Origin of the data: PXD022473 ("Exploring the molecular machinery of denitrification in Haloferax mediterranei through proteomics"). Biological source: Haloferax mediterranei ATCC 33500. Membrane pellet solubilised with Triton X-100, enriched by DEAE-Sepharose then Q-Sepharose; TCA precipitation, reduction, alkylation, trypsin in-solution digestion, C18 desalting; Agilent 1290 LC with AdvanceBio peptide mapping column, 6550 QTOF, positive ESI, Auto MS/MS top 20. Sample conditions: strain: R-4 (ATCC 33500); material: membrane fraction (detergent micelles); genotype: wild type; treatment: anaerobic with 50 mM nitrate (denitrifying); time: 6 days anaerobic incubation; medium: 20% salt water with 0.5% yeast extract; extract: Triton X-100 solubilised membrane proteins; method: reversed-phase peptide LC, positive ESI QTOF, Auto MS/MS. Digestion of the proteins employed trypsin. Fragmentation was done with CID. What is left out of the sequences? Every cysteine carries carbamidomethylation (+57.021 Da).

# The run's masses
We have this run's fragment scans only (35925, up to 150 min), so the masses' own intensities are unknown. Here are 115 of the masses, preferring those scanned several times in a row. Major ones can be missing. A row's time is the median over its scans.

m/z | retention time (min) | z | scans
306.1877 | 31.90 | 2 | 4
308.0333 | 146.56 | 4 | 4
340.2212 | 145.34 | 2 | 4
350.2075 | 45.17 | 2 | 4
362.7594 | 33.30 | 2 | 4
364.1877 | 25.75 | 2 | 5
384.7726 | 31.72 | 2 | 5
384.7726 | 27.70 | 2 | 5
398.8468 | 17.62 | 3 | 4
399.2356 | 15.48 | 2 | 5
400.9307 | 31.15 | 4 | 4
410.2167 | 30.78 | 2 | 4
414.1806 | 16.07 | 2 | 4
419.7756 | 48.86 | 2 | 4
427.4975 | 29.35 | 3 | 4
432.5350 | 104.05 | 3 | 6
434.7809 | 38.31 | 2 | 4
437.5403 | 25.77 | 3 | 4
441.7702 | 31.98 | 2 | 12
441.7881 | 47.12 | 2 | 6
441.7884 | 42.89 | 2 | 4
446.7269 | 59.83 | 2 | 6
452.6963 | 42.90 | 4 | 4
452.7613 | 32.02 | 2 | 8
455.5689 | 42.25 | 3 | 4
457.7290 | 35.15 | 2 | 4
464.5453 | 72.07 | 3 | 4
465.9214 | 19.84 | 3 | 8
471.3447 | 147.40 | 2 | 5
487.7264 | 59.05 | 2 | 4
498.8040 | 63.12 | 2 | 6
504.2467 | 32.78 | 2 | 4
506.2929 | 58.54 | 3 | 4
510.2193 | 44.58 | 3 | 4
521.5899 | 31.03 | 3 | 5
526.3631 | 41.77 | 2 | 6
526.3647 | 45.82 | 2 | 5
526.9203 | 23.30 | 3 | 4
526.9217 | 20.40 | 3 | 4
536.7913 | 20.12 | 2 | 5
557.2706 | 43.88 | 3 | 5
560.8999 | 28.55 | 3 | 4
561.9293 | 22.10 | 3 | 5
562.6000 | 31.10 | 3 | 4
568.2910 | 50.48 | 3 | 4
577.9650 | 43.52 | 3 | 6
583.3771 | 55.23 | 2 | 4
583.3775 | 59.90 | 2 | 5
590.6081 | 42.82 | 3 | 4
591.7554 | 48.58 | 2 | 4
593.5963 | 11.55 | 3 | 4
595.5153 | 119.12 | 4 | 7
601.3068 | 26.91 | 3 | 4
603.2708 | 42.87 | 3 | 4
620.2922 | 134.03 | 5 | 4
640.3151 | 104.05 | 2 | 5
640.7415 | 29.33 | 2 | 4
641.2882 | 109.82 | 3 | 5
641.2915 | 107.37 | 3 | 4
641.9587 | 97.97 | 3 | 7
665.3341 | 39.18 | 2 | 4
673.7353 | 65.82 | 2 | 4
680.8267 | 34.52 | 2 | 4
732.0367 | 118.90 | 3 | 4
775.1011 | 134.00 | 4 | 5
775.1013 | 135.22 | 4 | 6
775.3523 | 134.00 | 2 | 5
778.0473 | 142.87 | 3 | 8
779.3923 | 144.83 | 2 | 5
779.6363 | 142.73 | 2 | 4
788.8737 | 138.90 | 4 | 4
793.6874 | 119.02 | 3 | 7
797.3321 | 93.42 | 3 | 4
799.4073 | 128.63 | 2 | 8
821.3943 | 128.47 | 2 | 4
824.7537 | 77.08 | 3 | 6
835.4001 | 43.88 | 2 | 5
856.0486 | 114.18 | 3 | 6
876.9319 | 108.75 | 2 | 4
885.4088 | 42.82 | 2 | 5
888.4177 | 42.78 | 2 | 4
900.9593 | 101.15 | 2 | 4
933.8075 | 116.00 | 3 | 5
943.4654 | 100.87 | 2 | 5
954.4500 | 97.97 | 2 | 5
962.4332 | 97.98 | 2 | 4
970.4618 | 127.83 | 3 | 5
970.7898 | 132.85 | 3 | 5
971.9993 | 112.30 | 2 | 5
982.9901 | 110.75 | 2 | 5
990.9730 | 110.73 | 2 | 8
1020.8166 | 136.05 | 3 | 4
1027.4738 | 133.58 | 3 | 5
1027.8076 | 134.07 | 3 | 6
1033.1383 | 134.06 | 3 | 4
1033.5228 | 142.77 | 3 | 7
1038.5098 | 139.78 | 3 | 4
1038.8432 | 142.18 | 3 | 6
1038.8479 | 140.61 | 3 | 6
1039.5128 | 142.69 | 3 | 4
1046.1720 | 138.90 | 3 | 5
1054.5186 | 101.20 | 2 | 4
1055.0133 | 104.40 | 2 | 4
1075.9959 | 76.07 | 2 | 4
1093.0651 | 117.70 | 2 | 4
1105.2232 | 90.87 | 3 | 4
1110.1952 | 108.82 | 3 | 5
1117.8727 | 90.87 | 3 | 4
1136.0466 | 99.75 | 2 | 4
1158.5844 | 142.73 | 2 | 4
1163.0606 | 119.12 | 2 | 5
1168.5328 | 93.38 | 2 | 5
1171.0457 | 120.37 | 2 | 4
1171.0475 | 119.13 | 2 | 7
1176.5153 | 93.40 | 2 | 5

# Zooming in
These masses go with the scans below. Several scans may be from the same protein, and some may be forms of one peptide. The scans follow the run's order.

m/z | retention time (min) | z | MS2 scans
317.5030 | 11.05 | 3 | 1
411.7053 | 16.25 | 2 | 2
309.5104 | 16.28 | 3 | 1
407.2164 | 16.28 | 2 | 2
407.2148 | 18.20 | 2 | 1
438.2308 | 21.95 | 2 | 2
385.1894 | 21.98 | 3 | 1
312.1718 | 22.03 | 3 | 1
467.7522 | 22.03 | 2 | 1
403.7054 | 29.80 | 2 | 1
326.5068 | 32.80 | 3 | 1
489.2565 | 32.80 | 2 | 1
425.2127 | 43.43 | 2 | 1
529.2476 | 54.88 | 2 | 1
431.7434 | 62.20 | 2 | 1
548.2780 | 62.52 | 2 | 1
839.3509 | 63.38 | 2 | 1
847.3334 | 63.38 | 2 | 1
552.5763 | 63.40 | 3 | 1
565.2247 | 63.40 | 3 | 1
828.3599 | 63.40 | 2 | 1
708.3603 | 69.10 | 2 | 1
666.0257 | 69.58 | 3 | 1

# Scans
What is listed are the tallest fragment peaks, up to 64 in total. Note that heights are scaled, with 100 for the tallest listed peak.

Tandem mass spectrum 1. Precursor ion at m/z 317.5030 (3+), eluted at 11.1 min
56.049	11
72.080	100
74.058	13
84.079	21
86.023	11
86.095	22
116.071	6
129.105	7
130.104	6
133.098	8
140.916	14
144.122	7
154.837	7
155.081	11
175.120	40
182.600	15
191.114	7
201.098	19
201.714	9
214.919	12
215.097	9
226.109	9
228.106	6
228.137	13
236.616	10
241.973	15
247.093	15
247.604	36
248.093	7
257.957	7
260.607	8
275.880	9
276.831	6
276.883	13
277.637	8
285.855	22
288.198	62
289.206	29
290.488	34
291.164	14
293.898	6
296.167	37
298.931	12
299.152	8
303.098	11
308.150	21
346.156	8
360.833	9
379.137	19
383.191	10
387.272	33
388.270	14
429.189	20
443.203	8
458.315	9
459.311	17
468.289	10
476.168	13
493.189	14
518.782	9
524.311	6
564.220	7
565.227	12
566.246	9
Top candidate: KGCM[Oxidation]AVIR
Est. probability: 0.99
Fragment annotation:
ion	m/z
Imm-V	72.08
y2	288.20
y1	175.12
p-CH4SO 3+	296.17
y3	387.27
Imm-L/I	86.10
Imm-K-NH3	84.08
b4-CH4SO	429.19
b4	493.19
b4-NH3	476.17
y6 2+	383.19
y4	458.32
b3	346.16
b5	564.22

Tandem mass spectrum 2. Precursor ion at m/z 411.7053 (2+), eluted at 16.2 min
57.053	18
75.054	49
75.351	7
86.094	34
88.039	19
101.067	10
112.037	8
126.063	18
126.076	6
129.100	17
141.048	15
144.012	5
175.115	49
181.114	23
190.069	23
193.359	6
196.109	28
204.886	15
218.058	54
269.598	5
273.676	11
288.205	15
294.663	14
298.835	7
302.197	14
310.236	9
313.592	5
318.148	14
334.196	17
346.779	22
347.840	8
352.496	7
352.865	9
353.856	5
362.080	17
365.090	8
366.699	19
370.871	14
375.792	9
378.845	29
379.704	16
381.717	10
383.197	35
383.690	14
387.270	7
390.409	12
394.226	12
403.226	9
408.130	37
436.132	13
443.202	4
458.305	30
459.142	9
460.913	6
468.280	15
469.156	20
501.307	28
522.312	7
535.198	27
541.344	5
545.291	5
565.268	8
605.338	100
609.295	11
Relative to scan 1, the neutral mass is about 128.09 Da lighter. Shared peaks include that scan's y2, y3, y4 and y6 2+. Moved by the same mass: scan 1's b3 to 218.06 (b2 here), b4 to 365.09 (b3 here), b5 to 436.13 (b4 here).
Top candidate: GCM[Oxidation]AVIR
Est. probability: 0.98
Fragment annotation:
ion	m/z
y5	605.34
b2	218.06
y6 2+	383.20
Imm-L/I	86.09
y4	458.31
b5	535.20
p-CH4SO 2+	379.70
y2	288.21
int M[Oxidation]AV	318.15
y5-NH3 2+	294.66
b4	436.13
b3	365.09
y3	387.27
y5-CH4SO	541.34

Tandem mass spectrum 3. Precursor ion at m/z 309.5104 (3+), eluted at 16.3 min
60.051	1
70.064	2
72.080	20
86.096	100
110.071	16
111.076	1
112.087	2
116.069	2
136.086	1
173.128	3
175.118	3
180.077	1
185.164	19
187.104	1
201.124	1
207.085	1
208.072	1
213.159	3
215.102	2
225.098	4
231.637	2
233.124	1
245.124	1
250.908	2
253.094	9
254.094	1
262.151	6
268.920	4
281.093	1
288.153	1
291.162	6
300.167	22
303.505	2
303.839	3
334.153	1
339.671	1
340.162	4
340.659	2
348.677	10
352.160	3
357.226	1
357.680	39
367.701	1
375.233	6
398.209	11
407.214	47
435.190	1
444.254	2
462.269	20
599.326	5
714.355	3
Top candidate: LVDHSLSR
Est. probability: 0.90
Fragment annotation:
ion	m/z
Imm-L/I	86.10
y7 2+	407.21
y6 2+	357.68
y5 2+	300.17
Imm-V	72.08
y4	462.27
a2	185.16
Imm-H	110.07
y7-H2O 2+	398.21
y6-H2O 2+	348.68
int DH	253.09
y3	375.23
y5-H2O 2+	291.16
y2	262.15
y5	599.33
int HS	225.10
int VDH	352.16
y6	714.36
b2	213.16
y1	175.12
int SL-CO	173.13
Imm-R-NH3	112.09
p-H2O 3+	303.51
y4-H2O	444.25
int VD	215.10
y4 2+	231.64
b4 2+	233.12
y2-NH3	245.12
int SL	201.12
y3-H2O	357.23
int HS-H2O	207.09
Imm-H 13C	111.08
b7-H2O 2+	367.70
int SLS	288.15

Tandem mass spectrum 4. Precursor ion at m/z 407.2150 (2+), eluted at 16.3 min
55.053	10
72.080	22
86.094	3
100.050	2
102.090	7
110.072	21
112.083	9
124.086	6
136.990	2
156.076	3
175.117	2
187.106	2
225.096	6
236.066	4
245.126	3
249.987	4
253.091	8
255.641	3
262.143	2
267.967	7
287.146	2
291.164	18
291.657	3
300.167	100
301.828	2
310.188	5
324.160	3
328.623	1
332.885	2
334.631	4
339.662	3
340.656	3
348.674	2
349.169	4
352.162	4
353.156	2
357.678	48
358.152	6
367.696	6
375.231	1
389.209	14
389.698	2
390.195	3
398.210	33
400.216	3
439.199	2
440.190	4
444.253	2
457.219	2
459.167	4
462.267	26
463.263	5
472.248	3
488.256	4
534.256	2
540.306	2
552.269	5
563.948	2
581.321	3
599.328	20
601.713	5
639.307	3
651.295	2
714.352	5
Relative to scan 3, the neutral mass is about 113.09 Da lighter. Recurring here: that scan's y1, y3, y4, y5, y5 2+, y6 and y6 2+.
Top candidate: VDHSLSR
Est. probability: 0.98
Fragment annotation:
ion	m/z
y5 2+	300.17
y6 2+	357.68
p-H2O 2+	398.21
y4	462.27
Imm-V	72.08
Imm-H	110.07
y5	599.33
y5-H2O 2+	291.16
int DH	253.09
int HS	225.10
y6	714.35
b5	552.27
b3	352.16
y6-NH3 2+	349.17
Imm-L/I	86.09
b6	639.31
y2-NH3	245.13
y5-NH3 2+	291.66
y5-H2O	581.32
a3	324.16
a2	187.11
b5-H2O	534.26
y6-H2O 2+	348.67
y4-H2O	444.25
y1	175.12
b4	439.20
y3	375.23

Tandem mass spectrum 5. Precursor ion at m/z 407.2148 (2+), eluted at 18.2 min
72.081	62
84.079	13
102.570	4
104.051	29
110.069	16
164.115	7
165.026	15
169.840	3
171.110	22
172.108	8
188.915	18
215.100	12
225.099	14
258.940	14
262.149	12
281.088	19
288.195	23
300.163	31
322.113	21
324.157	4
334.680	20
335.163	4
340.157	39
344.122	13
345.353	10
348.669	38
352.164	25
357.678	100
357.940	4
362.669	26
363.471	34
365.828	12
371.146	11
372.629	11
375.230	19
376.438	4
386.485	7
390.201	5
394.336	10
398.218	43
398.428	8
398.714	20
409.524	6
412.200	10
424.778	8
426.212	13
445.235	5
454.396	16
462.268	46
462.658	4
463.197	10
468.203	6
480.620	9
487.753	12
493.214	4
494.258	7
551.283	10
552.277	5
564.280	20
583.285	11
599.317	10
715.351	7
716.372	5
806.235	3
Same precursor as scan 4, but 2 min later. Shared peaks include that scan's b3, b5, y3, y4, y5, y5 2+ and y6 2+.
Top candidate: VDHSLSR
Est. probability: 0.95
Fragment annotation:
ion	m/z
y6 2+	357.68
Imm-V	72.08
y4	462.27
y6-H2O 2+	348.67
y5 2+	300.16
b3	352.16
y3	375.23
Imm-H	110.07
y2	262.15
b2	215.10
y5	599.32
b5	552.28
y4-NH3	445.24

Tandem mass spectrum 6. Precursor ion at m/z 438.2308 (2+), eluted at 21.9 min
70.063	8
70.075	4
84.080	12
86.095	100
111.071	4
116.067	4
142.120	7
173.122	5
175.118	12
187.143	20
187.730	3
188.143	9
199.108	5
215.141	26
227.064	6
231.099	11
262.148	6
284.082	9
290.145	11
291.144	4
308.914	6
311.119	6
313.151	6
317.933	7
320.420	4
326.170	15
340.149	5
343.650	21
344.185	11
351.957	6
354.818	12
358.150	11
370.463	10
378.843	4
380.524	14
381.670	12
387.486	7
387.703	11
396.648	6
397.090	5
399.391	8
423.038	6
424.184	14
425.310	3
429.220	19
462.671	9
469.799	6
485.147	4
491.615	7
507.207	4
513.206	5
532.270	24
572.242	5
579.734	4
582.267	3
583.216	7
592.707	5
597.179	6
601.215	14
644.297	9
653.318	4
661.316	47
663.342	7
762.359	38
Top candidate: ITELEDR
Est. probability: 0.98
Fragment annotation:
ion	m/z
Imm-L/I	86.10
y5	661.32
y6	762.36
b2	215.14
y4	532.27
a2	187.14
p-H2O 2+	429.22
b3-H2O	326.17
y1	175.12
y2	290.15
b3	344.19
int TE	231.10

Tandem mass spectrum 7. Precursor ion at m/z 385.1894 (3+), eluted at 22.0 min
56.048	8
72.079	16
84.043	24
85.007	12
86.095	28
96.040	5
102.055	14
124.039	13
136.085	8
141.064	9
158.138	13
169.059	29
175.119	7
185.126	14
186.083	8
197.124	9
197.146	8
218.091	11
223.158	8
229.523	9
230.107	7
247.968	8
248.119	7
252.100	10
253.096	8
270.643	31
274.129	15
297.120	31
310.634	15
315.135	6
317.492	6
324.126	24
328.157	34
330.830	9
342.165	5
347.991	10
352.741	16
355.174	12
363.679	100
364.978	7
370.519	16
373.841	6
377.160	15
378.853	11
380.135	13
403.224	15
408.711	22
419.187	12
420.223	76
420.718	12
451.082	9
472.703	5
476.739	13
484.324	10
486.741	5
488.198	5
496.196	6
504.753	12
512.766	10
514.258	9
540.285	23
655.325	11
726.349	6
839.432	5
Top candidate: EGQIADHIDR
Est. probability: 0.90
Fragment annotation:
ion	m/z
y6 2+	363.68
y7 2+	420.22
y5 2+	328.16
b3-H2O	297.12
y4 2+	270.64
b2-H2O	169.06
Imm-L/I	86.10
int ADH	324.13
Imm-E-H2O	84.04
y4	540.29
y3	403.22
a1	102.06
int IA	185.13
y5	655.33
y9 2+	512.77
y1	175.12
y6	726.35
b3	315.14
y7	839.43

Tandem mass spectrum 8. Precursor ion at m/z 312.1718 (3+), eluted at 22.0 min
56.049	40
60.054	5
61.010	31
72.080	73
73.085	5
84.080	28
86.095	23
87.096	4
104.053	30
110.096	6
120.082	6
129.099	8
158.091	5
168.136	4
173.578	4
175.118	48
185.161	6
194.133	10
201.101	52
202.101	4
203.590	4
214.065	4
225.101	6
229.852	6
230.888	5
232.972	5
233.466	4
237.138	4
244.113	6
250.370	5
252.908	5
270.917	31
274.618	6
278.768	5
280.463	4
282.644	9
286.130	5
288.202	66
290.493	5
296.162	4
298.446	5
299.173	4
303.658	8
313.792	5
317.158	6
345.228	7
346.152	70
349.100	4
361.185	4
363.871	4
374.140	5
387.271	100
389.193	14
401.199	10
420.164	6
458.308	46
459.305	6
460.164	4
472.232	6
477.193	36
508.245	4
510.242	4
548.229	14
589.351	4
Relative to scan 1, this peptide measures about 15.99 Da lighter. Recurring here: that scan's b3, y1, y2, y3 and y4. Shifted by that mass: scan 1's b4 to 477.19, b5 to 548.23.
Top candidate: KGCMAVIR
Est. probability: 0.98
Fragment annotation:
ion	m/z
y3	387.27
Imm-V	72.08
b3	346.15
y2	288.20
y1	175.12
y4	458.31
b4	477.19
Imm-M	104.05
Imm-K-NH3	84.08
Imm-L/I	86.10
b5	548.23
b5 2+	274.62
Imm-V 13C	73.09
y1-NH3	158.09
y5	589.35
b3 2+	173.58
b4-NH3	460.16
int GCM	349.10

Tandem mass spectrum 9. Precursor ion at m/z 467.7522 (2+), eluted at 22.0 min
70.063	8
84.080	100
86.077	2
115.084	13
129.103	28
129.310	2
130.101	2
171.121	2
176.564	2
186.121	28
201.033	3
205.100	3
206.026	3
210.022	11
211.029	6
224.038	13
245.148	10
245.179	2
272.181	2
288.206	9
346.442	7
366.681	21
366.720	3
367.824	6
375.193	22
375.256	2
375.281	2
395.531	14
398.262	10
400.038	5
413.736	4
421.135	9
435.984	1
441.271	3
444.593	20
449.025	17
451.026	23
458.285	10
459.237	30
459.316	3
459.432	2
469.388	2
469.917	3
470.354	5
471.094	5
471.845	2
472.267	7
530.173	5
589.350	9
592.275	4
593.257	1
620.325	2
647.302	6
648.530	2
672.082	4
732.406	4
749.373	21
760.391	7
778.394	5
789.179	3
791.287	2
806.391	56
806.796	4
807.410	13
Top candidate: KGCMAVIR
Est. probability: 0.95
Fragment annotation:
ion	m/z
Imm-K-NH3	84.08
y7	806.39
p-NH3 2+	459.24
b2	186.12
y6 2+	375.19
y6	749.37
y6-NH3 2+	366.68
y5	589.35
y2	288.21
b7	760.39
b6	647.30

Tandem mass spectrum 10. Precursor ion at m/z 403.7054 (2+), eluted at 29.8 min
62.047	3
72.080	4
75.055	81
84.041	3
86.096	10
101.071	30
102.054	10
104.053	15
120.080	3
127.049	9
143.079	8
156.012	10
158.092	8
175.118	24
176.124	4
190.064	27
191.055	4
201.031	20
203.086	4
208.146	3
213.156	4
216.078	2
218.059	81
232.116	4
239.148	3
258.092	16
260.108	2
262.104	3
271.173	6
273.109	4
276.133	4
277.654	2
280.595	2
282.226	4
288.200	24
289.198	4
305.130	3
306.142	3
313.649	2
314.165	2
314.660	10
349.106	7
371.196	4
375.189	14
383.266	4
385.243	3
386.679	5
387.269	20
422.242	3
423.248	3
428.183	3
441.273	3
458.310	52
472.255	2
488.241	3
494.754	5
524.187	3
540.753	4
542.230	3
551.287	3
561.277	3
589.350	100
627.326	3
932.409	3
Against scan 2, this peptide measures about 16.00 Da lighter. Recurring here: scan 2's b2, y2, y3 and y4. Shifted by that mass, divided by the ion's charge: that scan's y5 to 589.35, y6 2+ to 375.19.
Top candidate: GCMAVIR
Est. probability: 0.99
Fragment annotation:
ion	m/z
y5	589.35
b2	218.06
y4	458.31
a2	190.06
y1	175.12
y2	288.20
y3	387.27
Imm-M	104.05
y6 2+	375.19
Imm-L/I	86.10
y1-NH3	158.09
b3	349.11
y2-NH3	271.17
y1 13C	176.12
int MA	203.09
Imm-V	72.08

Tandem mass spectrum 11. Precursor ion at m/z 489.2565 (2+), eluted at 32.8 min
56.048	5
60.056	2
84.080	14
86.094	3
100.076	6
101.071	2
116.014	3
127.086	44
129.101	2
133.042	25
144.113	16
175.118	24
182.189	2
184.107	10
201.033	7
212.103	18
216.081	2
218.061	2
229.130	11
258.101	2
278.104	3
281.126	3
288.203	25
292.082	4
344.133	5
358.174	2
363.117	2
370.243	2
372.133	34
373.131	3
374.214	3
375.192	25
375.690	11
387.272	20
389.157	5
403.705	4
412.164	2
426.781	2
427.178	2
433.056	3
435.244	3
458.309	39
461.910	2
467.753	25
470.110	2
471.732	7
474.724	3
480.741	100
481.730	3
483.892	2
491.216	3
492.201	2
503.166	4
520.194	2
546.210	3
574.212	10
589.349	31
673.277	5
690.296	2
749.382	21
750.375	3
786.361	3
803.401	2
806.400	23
Compared with scan 8, the neutral mass is about 43.00 Da heavier. The peaks in common include scan 8's y1, y2, y3, y4 and y5. Moved by the same mass: scan 8's b3 to 389.16, b4 to 520.19.
Top candidate: [Carbamyl]-KGCMAVIR
Est. probability: 0.50
Competing matches: K[Carbamyl]GCMAVIR [0.35]
The doubt is over which residue is modified.
Fragment annotation for the leading candidate:
ion	m/z
p-NH3 2+	480.74
y4	458.31
b3-NH3	372.13
y5	589.35
Imm-C(cam)	133.04
y2	288.20
y6 2+	375.19
y1	175.12
y7	806.40
y6	749.38
y3	387.27
b2-NH3	212.10
a1	144.11
Imm-K-NH3	84.08
b2	229.13
b5-NH3	574.21
b6-NH3	673.28
b3	389.16
y7 2+	403.71
b4-NH3	503.17
Imm-L/I	86.09
b7-NH3	786.36
b4	520.19
b7	803.40
b6	690.30
int GC	218.06
y3-NH3	370.24
int CMA	363.12

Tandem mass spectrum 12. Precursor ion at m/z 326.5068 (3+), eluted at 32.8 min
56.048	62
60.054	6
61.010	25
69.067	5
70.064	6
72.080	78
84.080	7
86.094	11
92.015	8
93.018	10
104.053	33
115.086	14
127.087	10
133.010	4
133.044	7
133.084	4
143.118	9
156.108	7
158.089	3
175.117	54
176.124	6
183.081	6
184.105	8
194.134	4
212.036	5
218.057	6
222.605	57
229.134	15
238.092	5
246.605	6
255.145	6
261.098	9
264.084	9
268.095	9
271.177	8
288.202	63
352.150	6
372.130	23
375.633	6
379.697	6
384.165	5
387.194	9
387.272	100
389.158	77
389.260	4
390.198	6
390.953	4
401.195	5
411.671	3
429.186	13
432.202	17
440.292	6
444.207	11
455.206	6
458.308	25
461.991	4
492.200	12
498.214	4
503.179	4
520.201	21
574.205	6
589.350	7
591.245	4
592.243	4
Against scan 8, this peptide measures about 43.00 Da heavier. Recurring here: scan 8's y1, y2, y3, y4 and y5. Shifted by that mass: that scan's b3 to 389.16, b4 to 520.20, b5 to 591.25.
Top candidate: K[Carbamyl]GCMAVIR
Est. probability: 0.60
Competing matches: [Carbamyl]-KGCMAVIR [0.25]
The doubt is over which residue is modified.
Fragment annotation for the leading candidate:
ion	m/z
y3	387.27
Imm-V	72.08
b3	389.16
y2	288.20
y1	175.12
Imm-M	104.05
y4	458.31
b3-NH3	372.13
b4	520.20
Imm-L/I	86.09
y2-NH3	271.18
y5	589.35
Imm-C(cam)	133.04
b5-NH3	574.21
b5	591.25
b4-NH3	503.18
y1-NH3	158.09

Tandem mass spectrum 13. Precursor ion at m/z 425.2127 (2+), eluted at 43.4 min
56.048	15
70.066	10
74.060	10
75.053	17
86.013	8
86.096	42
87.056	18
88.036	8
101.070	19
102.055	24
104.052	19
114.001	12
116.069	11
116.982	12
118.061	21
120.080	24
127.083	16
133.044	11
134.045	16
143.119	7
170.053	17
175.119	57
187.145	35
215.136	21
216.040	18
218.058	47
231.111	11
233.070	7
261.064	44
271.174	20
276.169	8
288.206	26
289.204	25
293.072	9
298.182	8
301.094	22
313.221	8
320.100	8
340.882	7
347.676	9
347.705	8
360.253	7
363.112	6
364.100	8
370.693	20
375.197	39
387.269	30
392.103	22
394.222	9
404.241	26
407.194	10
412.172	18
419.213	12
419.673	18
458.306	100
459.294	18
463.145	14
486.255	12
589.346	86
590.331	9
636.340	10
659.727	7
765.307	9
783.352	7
Compared with scan 10, the neutral mass is about 43.01 Da heavier. The peaks in common include scan 10's y1, y2, y3, y4, y5 and y6 2+.
Top candidate: [Carbamyl]-GCMAVIR
Est. probability: 0.90
Fragment annotation:
ion	m/z
y4	458.31
y5	589.35
y1	175.12
b2	261.06
Imm-L/I	86.10
y6 2+	375.20
y3	387.27
y2	288.21
b3	392.10
y2-NH3	271.17
Imm-M	104.05
b4	463.15
Imm-C(cam)	133.04
a2	233.07
int CMA	363.11

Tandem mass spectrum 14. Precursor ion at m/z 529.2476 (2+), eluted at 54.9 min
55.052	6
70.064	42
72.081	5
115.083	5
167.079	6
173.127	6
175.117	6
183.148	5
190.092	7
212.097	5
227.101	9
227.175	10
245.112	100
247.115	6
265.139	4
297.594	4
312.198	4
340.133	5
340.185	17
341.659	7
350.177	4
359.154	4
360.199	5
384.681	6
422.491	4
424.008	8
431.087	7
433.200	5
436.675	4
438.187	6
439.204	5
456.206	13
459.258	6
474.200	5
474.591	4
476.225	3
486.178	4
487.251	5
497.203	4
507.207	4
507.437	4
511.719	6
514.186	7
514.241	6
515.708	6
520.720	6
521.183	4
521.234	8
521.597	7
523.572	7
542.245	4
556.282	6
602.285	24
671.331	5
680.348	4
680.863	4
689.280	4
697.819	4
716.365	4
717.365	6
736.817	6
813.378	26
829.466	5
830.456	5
Top candidate: PEIFDPNPE
Est. probability: 0.99
Fragment annotation:
ion	m/z
y2	245.11
Imm-P	70.06
b7	813.38
b5	602.29
b3	340.19
y4	456.21
b2	227.10
a4	459.26
int FDPN	474.20
b4	487.25
y3	359.15

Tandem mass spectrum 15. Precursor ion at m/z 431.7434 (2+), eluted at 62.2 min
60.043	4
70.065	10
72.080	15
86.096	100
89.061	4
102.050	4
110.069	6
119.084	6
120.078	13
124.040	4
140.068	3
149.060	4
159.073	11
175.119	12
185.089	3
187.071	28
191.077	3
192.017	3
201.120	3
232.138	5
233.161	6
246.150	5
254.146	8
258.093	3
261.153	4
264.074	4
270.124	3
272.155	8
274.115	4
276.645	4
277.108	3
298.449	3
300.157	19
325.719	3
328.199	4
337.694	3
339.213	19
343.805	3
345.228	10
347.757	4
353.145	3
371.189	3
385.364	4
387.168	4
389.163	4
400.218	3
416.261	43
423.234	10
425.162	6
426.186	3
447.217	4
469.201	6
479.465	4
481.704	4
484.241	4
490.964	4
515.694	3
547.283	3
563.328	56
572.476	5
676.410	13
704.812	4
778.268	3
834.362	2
Top candidate: ADLFALGR
Est. probability: 0.95
Fragment annotation:
ion	m/z
Imm-L/I	86.10
y5	563.33
y4	416.26
b2	187.07
b3	300.16
y6	676.41
Imm-F	120.08
y1	175.12
p-NH3 2+	423.23
y3	345.23
y2	232.14
b4	447.22
y3-NH3	328.20

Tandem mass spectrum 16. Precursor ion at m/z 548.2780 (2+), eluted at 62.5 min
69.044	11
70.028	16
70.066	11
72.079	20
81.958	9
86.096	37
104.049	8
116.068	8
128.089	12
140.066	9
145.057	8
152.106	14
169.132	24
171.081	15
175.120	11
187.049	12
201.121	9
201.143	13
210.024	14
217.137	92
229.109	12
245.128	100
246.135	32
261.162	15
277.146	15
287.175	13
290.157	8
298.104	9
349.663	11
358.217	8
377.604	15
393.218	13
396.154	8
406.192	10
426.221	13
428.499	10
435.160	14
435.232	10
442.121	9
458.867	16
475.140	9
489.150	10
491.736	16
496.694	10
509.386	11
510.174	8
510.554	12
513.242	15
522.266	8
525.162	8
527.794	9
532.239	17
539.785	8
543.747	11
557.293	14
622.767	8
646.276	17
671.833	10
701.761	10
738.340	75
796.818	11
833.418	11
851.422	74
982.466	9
Top candidate: LMLTDEAFR
Est. probability: 0.99
Fragment annotation:
ion	m/z
b2	245.13
a2	217.14
y6	738.34
y7	851.42
Imm-L/I	86.10
y8 2+	491.74
y3	393.22
y7 2+	426.22
y1	175.12
y7-H2O	833.42
y8	982.47
b3	358.22
y4	522.27

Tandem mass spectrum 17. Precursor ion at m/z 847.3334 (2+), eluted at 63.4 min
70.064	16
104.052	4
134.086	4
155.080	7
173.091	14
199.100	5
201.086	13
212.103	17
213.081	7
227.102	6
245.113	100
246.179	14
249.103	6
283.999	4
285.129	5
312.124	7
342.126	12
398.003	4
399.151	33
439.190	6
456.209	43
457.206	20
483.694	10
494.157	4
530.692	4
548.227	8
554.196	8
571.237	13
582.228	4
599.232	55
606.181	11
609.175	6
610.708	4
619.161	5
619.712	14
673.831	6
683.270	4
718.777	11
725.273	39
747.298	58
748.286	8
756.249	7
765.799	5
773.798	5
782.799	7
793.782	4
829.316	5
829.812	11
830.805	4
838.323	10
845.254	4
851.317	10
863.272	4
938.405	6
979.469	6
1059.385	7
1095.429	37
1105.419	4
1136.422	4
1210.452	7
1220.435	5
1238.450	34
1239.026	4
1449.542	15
Against scan 14, the neutral mass is about 636.17 Da heavier. The peaks in common include scan 14's y2 and y4. Shifted by that mass: scan 14's b5 to 1238.45 (b11 here), b7 to 1449.54 (b13 here).
Top candidate: AEGPEDPEIFDPNPE and a calcium ion in place of two protons (+37.947 Da), position not fixed by the fragments
Est. probability: 0.90
Fragment annotation:
ion	m/z
y2	245.11
b6	599.23
y4	456.21
y9	1095.43
b11	1238.45
int GPED	399.15
int PN	212.10
Imm-P	70.06
b13	1449.54
a2	173.09
a6	571.24
b2	201.09
y3-NH3	342.13
p-H2O 2+	838.32
y7-H2O	851.32
int GP	155.08
y10	1210.45
y6	756.25
y2-H2O	227.10
y5	609.18
b9	938.41
b11-H2O	1220.44

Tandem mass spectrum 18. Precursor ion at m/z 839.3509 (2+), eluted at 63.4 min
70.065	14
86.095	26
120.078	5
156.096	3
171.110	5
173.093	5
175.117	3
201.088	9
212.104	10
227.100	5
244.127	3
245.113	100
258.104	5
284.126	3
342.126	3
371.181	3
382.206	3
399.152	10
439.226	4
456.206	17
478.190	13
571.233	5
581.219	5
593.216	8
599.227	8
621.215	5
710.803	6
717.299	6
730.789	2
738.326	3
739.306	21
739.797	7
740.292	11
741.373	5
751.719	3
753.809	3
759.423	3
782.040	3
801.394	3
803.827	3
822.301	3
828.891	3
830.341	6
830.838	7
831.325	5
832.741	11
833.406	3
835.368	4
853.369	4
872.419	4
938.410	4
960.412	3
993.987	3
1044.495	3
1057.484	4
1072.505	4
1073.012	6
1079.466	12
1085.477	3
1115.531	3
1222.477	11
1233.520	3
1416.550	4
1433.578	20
Against scan 17, this peptide measures about 15.96 Da lighter. The peaks in common include that scan's b2, b6, b9, y2 and y4. Shifted by that mass: that scan's b11 to 1222.48, b13 to 1433.58, y5 to 593.22, y6 to 740.29, y9 to 1079.47.
Top candidate: AEGPEDPEIFDPNPE plus a sodium ion in place of a proton (+21.982 Da), site not determined
Est. probability: 0.90
Fragment annotation:
ion	m/z
y2	245.11
Imm-L/I	86.10
b13	1433.58
y4	456.21
Imm-P	70.07
y9	1079.47
y6	740.29
b11	1222.48
int PN	212.10
int GPED	399.15
b2	201.09
b6	599.23
y5	593.22
p-NH3 2+	830.84
p-H2O 2+	830.34
b6-H2O	581.22
b3	258.10
a6	571.23
Imm-F	120.08
y2-H2O	227.10
a2	173.09
b13-NH3	1416.55
y7-H2O	835.37
a10	1057.48
y7	853.37
b9	938.41
b10	1085.48
int EGP	284.13
y3-NH3	342.13

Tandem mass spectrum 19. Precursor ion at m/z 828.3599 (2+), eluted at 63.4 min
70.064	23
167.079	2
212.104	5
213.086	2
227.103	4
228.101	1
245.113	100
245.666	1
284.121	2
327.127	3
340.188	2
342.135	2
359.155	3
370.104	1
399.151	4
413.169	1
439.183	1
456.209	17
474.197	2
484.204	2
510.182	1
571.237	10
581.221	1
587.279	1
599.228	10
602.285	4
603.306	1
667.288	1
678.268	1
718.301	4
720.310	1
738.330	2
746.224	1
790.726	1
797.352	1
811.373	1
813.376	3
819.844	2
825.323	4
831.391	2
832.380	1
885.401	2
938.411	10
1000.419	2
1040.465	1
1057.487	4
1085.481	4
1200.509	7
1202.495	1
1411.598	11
Compared with scan 18, this peptide measures about 21.98 Da lighter. Recurring here: that scan's b6, b9, b10, y2 and y4. Moved by the same mass: scan 18's b11 to 1200.51, b13 to 1411.60, y5 to 571.24, y6 to 718.30, y7 to 831.39.
Top candidate: AEGPEDPEIFDPNPE
Est. probability: 0.99
Fragment annotation:
ion	m/z
y2	245.11
Imm-P	70.06
y4	456.21
b13	1411.60
y5	571.24
b9	938.41
b6	599.23
b11	1200.51
int PN	212.10
y9	1057.49
y2-H2O	227.10
int GPED	399.15
b10	1085.48
y6	718.30
b8	825.32
int PEIFD	602.29
int DPN	327.13
y7-H2O	813.38
y3	359.16
p-NH3 2+	819.84
b5	484.20
int DP	213.09
y3-NH3	342.14
y7	831.39
int PEI	340.19
int FDPN	474.20
int EGP	284.12
int EGPE	413.17
y9-NH3	1040.47
b7-H2O	678.27
y4-NH3	439.18
b6-H2O	581.22

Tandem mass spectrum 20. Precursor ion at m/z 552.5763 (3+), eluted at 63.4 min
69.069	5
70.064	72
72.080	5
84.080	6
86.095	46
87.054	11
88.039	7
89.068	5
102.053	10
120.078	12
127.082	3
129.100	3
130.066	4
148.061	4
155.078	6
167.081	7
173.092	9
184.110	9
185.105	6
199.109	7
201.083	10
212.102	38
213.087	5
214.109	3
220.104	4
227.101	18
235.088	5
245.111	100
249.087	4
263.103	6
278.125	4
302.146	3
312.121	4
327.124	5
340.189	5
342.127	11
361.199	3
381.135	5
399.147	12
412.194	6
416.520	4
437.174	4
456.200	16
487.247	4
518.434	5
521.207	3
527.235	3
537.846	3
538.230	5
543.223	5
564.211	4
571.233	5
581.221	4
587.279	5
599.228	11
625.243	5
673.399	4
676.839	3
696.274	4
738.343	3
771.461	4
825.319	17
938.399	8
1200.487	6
The same neutral mass as scan 19, in a different charge state and at about the same time. Shared peaks include scan 19's b6, b8, b9, b11, y2, y4 and y5.
Top candidate: AEGPEDPEIFDPNPE
Est. probability: 0.99
Fragment annotation:
ion	m/z
y2	245.11
Imm-P	70.06
Imm-L/I	86.10
int PN	212.10
y2-H2O	227.10
b8	825.32
y4	456.20
int GPED	399.15
Imm-F	120.08
Imm-N	87.05
b6	599.23
y3-NH3	342.13
Imm-E	102.05
b2	201.08
a2	173.09
b9	938.40
Imm-D	88.04
b11	1200.49
int GP	155.08
y5	571.23
int DP	213.09
int DPN	327.12
b7	696.27
int PEIF	487.25
b6-H2O	581.22
y1	148.06

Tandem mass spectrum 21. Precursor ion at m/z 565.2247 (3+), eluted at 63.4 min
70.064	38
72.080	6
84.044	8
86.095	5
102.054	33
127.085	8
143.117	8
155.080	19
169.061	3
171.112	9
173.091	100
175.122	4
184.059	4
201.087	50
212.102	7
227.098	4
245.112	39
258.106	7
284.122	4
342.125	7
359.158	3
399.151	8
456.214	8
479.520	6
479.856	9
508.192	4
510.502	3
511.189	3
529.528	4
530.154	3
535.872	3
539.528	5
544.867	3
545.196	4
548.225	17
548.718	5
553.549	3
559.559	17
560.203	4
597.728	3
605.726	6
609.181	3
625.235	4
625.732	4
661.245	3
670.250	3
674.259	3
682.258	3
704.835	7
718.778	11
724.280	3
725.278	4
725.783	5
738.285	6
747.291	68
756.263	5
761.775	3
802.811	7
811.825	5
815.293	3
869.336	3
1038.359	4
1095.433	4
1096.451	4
Same neutral mass as scan 17, at another charge and at about the same time. Shared peaks include scan 17's b2, y2, y4, y5, y6 and y9.
Top candidate: AEGPEDPEIFDPNPE plus a calcium ion in place of two protons (+37.947 Da), site not determined
Est. probability: 0.90
Fragment annotation:
ion	m/z
a2	173.09
b2	201.09
y2	245.11
Imm-P	70.06
Imm-E	102.05
int GP	155.08
y12 3+ 13C	479.86
int GPED	399.15
Imm-E-H2O	84.04
y4	456.21
b3	258.11
int PN	212.10
y3-NH3	342.13
y12 3+	479.52
Imm-L/I	86.10
y6	756.26
int EGP	284.12
y9	1095.43
y7	869.34
y5	609.18
y3	359.16
int IFD[Cation:Ca]P	511.19

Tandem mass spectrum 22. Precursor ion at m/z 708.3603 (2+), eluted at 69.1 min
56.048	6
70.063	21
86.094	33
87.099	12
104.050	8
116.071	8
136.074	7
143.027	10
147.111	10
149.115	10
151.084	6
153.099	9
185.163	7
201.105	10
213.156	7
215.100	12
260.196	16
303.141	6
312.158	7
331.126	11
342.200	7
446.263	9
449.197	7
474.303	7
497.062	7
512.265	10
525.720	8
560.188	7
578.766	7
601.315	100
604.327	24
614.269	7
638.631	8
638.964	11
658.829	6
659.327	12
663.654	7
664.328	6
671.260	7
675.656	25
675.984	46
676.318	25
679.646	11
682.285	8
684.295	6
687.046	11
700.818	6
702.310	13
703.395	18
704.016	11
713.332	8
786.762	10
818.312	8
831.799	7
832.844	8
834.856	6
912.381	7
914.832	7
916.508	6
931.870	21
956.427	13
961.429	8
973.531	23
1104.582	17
Top candidate: VDPMGNVVGTIEGK
Est. probability: 0.90
Fragment annotation:
ion	m/z
y12 2+	601.32
Imm-L/I	86.09
y6	604.33
y10	973.53
Imm-P	70.06
y7	703.40
y11	1104.58
b2	215.10
y1	147.11
y4	446.26
Imm-M	104.05
b7	713.33
b3	312.16
b6	614.27
y9	916.51
y13 2+	658.83

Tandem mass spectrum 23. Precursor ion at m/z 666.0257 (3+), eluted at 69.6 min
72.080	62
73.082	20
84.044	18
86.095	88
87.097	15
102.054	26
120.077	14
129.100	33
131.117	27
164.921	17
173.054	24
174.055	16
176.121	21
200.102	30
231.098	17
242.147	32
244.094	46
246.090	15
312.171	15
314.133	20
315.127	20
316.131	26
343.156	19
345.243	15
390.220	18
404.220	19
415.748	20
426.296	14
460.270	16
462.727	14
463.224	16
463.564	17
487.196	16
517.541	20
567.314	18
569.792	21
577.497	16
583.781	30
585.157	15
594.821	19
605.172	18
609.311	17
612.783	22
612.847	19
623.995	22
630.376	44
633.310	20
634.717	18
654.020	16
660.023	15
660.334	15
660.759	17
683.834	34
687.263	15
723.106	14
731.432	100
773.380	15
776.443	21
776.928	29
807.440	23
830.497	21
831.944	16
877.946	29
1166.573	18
Top candidate: IQVEHTVTEEVTGLDVVK
Est. probability: 0.90
Fragment annotation:
ion	m/z
y7	731.43
Imm-L/I	86.10
Imm-V	72.08
y6	630.38
b12 2+	683.83
y1-H2O	129.10
b2	242.15
b10 2+	583.78
y16 2+	877.95
Imm-E	102.05
b7	807.44
y8	830.50
b11 2+	633.31
y8 2+	415.75
b7 2+	404.22
b10	1166.57
Imm-E-H2O	84.04
y4	460.27
y3	345.24
p-NH3 3+	660.33
p-H2O 3+	660.02

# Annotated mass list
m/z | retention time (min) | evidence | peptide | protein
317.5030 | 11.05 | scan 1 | KGCM[Oxidation]AVIR | aniA
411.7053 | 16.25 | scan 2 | GCM[Oxidation]AVIR | aniA
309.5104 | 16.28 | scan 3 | LVDHSLSR | aniA
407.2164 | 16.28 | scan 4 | VDHSLSR | aniA
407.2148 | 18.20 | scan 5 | VDHSLSR | aniA
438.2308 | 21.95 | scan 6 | ITELEDR | Actinobacteria/chloroflexi VLRF1 release factor domain-containing protein (I3R7Y0)
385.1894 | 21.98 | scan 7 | EGQIADHIDR | Actinobacteria/chloroflexi VLRF1 release factor domain-containing protein (I3R7Y0)
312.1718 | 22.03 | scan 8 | KGCMAVIR | aniA
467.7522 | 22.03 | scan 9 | KGCMAVIR | aniA
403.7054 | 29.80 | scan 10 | GCMAVIR | aniA
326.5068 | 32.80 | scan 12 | K[Carbamyl]GCMAVIR (site uncertain) | aniA
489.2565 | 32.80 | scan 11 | [Carbamyl]-KGCMAVIR (site uncertain) | aniA
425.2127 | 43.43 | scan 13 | [Carbamyl]-GCMAVIR | aniA
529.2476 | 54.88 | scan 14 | PEIFDPNPE | aniA
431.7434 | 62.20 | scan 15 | ADLFALGR | Actinobacteria/chloroflexi VLRF1 release factor domain-containing protein (I3R7Y0)
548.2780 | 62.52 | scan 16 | LMLTDEAFR | pccA
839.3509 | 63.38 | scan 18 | AEGPEDPEIFDPNPE with a sodium ion in place of a proton (+21.982 Da); the site is not settled | aniA
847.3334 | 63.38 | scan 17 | AEGPEDPEIFDPNPE plus a calcium ion in place of two protons (+37.947 Da), site not determined | aniA
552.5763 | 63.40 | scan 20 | AEGPEDPEIFDPNPE | aniA
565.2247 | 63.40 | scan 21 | AEGPEDPEIFDPNPE with a calcium ion in place of two protons (+37.947 Da) (unlocalised) | aniA
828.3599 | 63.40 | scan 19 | AEGPEDPEIFDPNPE | aniA
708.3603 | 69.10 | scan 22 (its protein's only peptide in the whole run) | VDPMGNVVGTIEGK | frvX (rests on one peptide)
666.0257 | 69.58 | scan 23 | IQVEHTVTEEVTGLDVVK | pccA

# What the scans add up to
- Scans 1, 2, 3, 4, 5, 8, 9, 10, 11, 12, 13, 14, 17, 18, 19, 20 and 21: 6 peptides of Copper-containing nitrite reductase (aniA, I3R6L2). These scans cover residues 326-333 and 337-359 of its 359 residues.
- Scans 6, 7 and 15: 3 peptides of Actinobacteria/chloroflexi VLRF1 release factor domain-containing protein (HFX_2662, I3R7Y0). These scans cover residues 57-63, 186-193 and 228-237 of its 308 residues.
- Scans 16 and 23: 2 peptides of Propionyl-CoA carboxylase, biotin carboxylase and biotin-carboxyl carrier subunit (pccA, I3R7G3). These scans cover residues 292-309 and 423-431 of its 601 residues.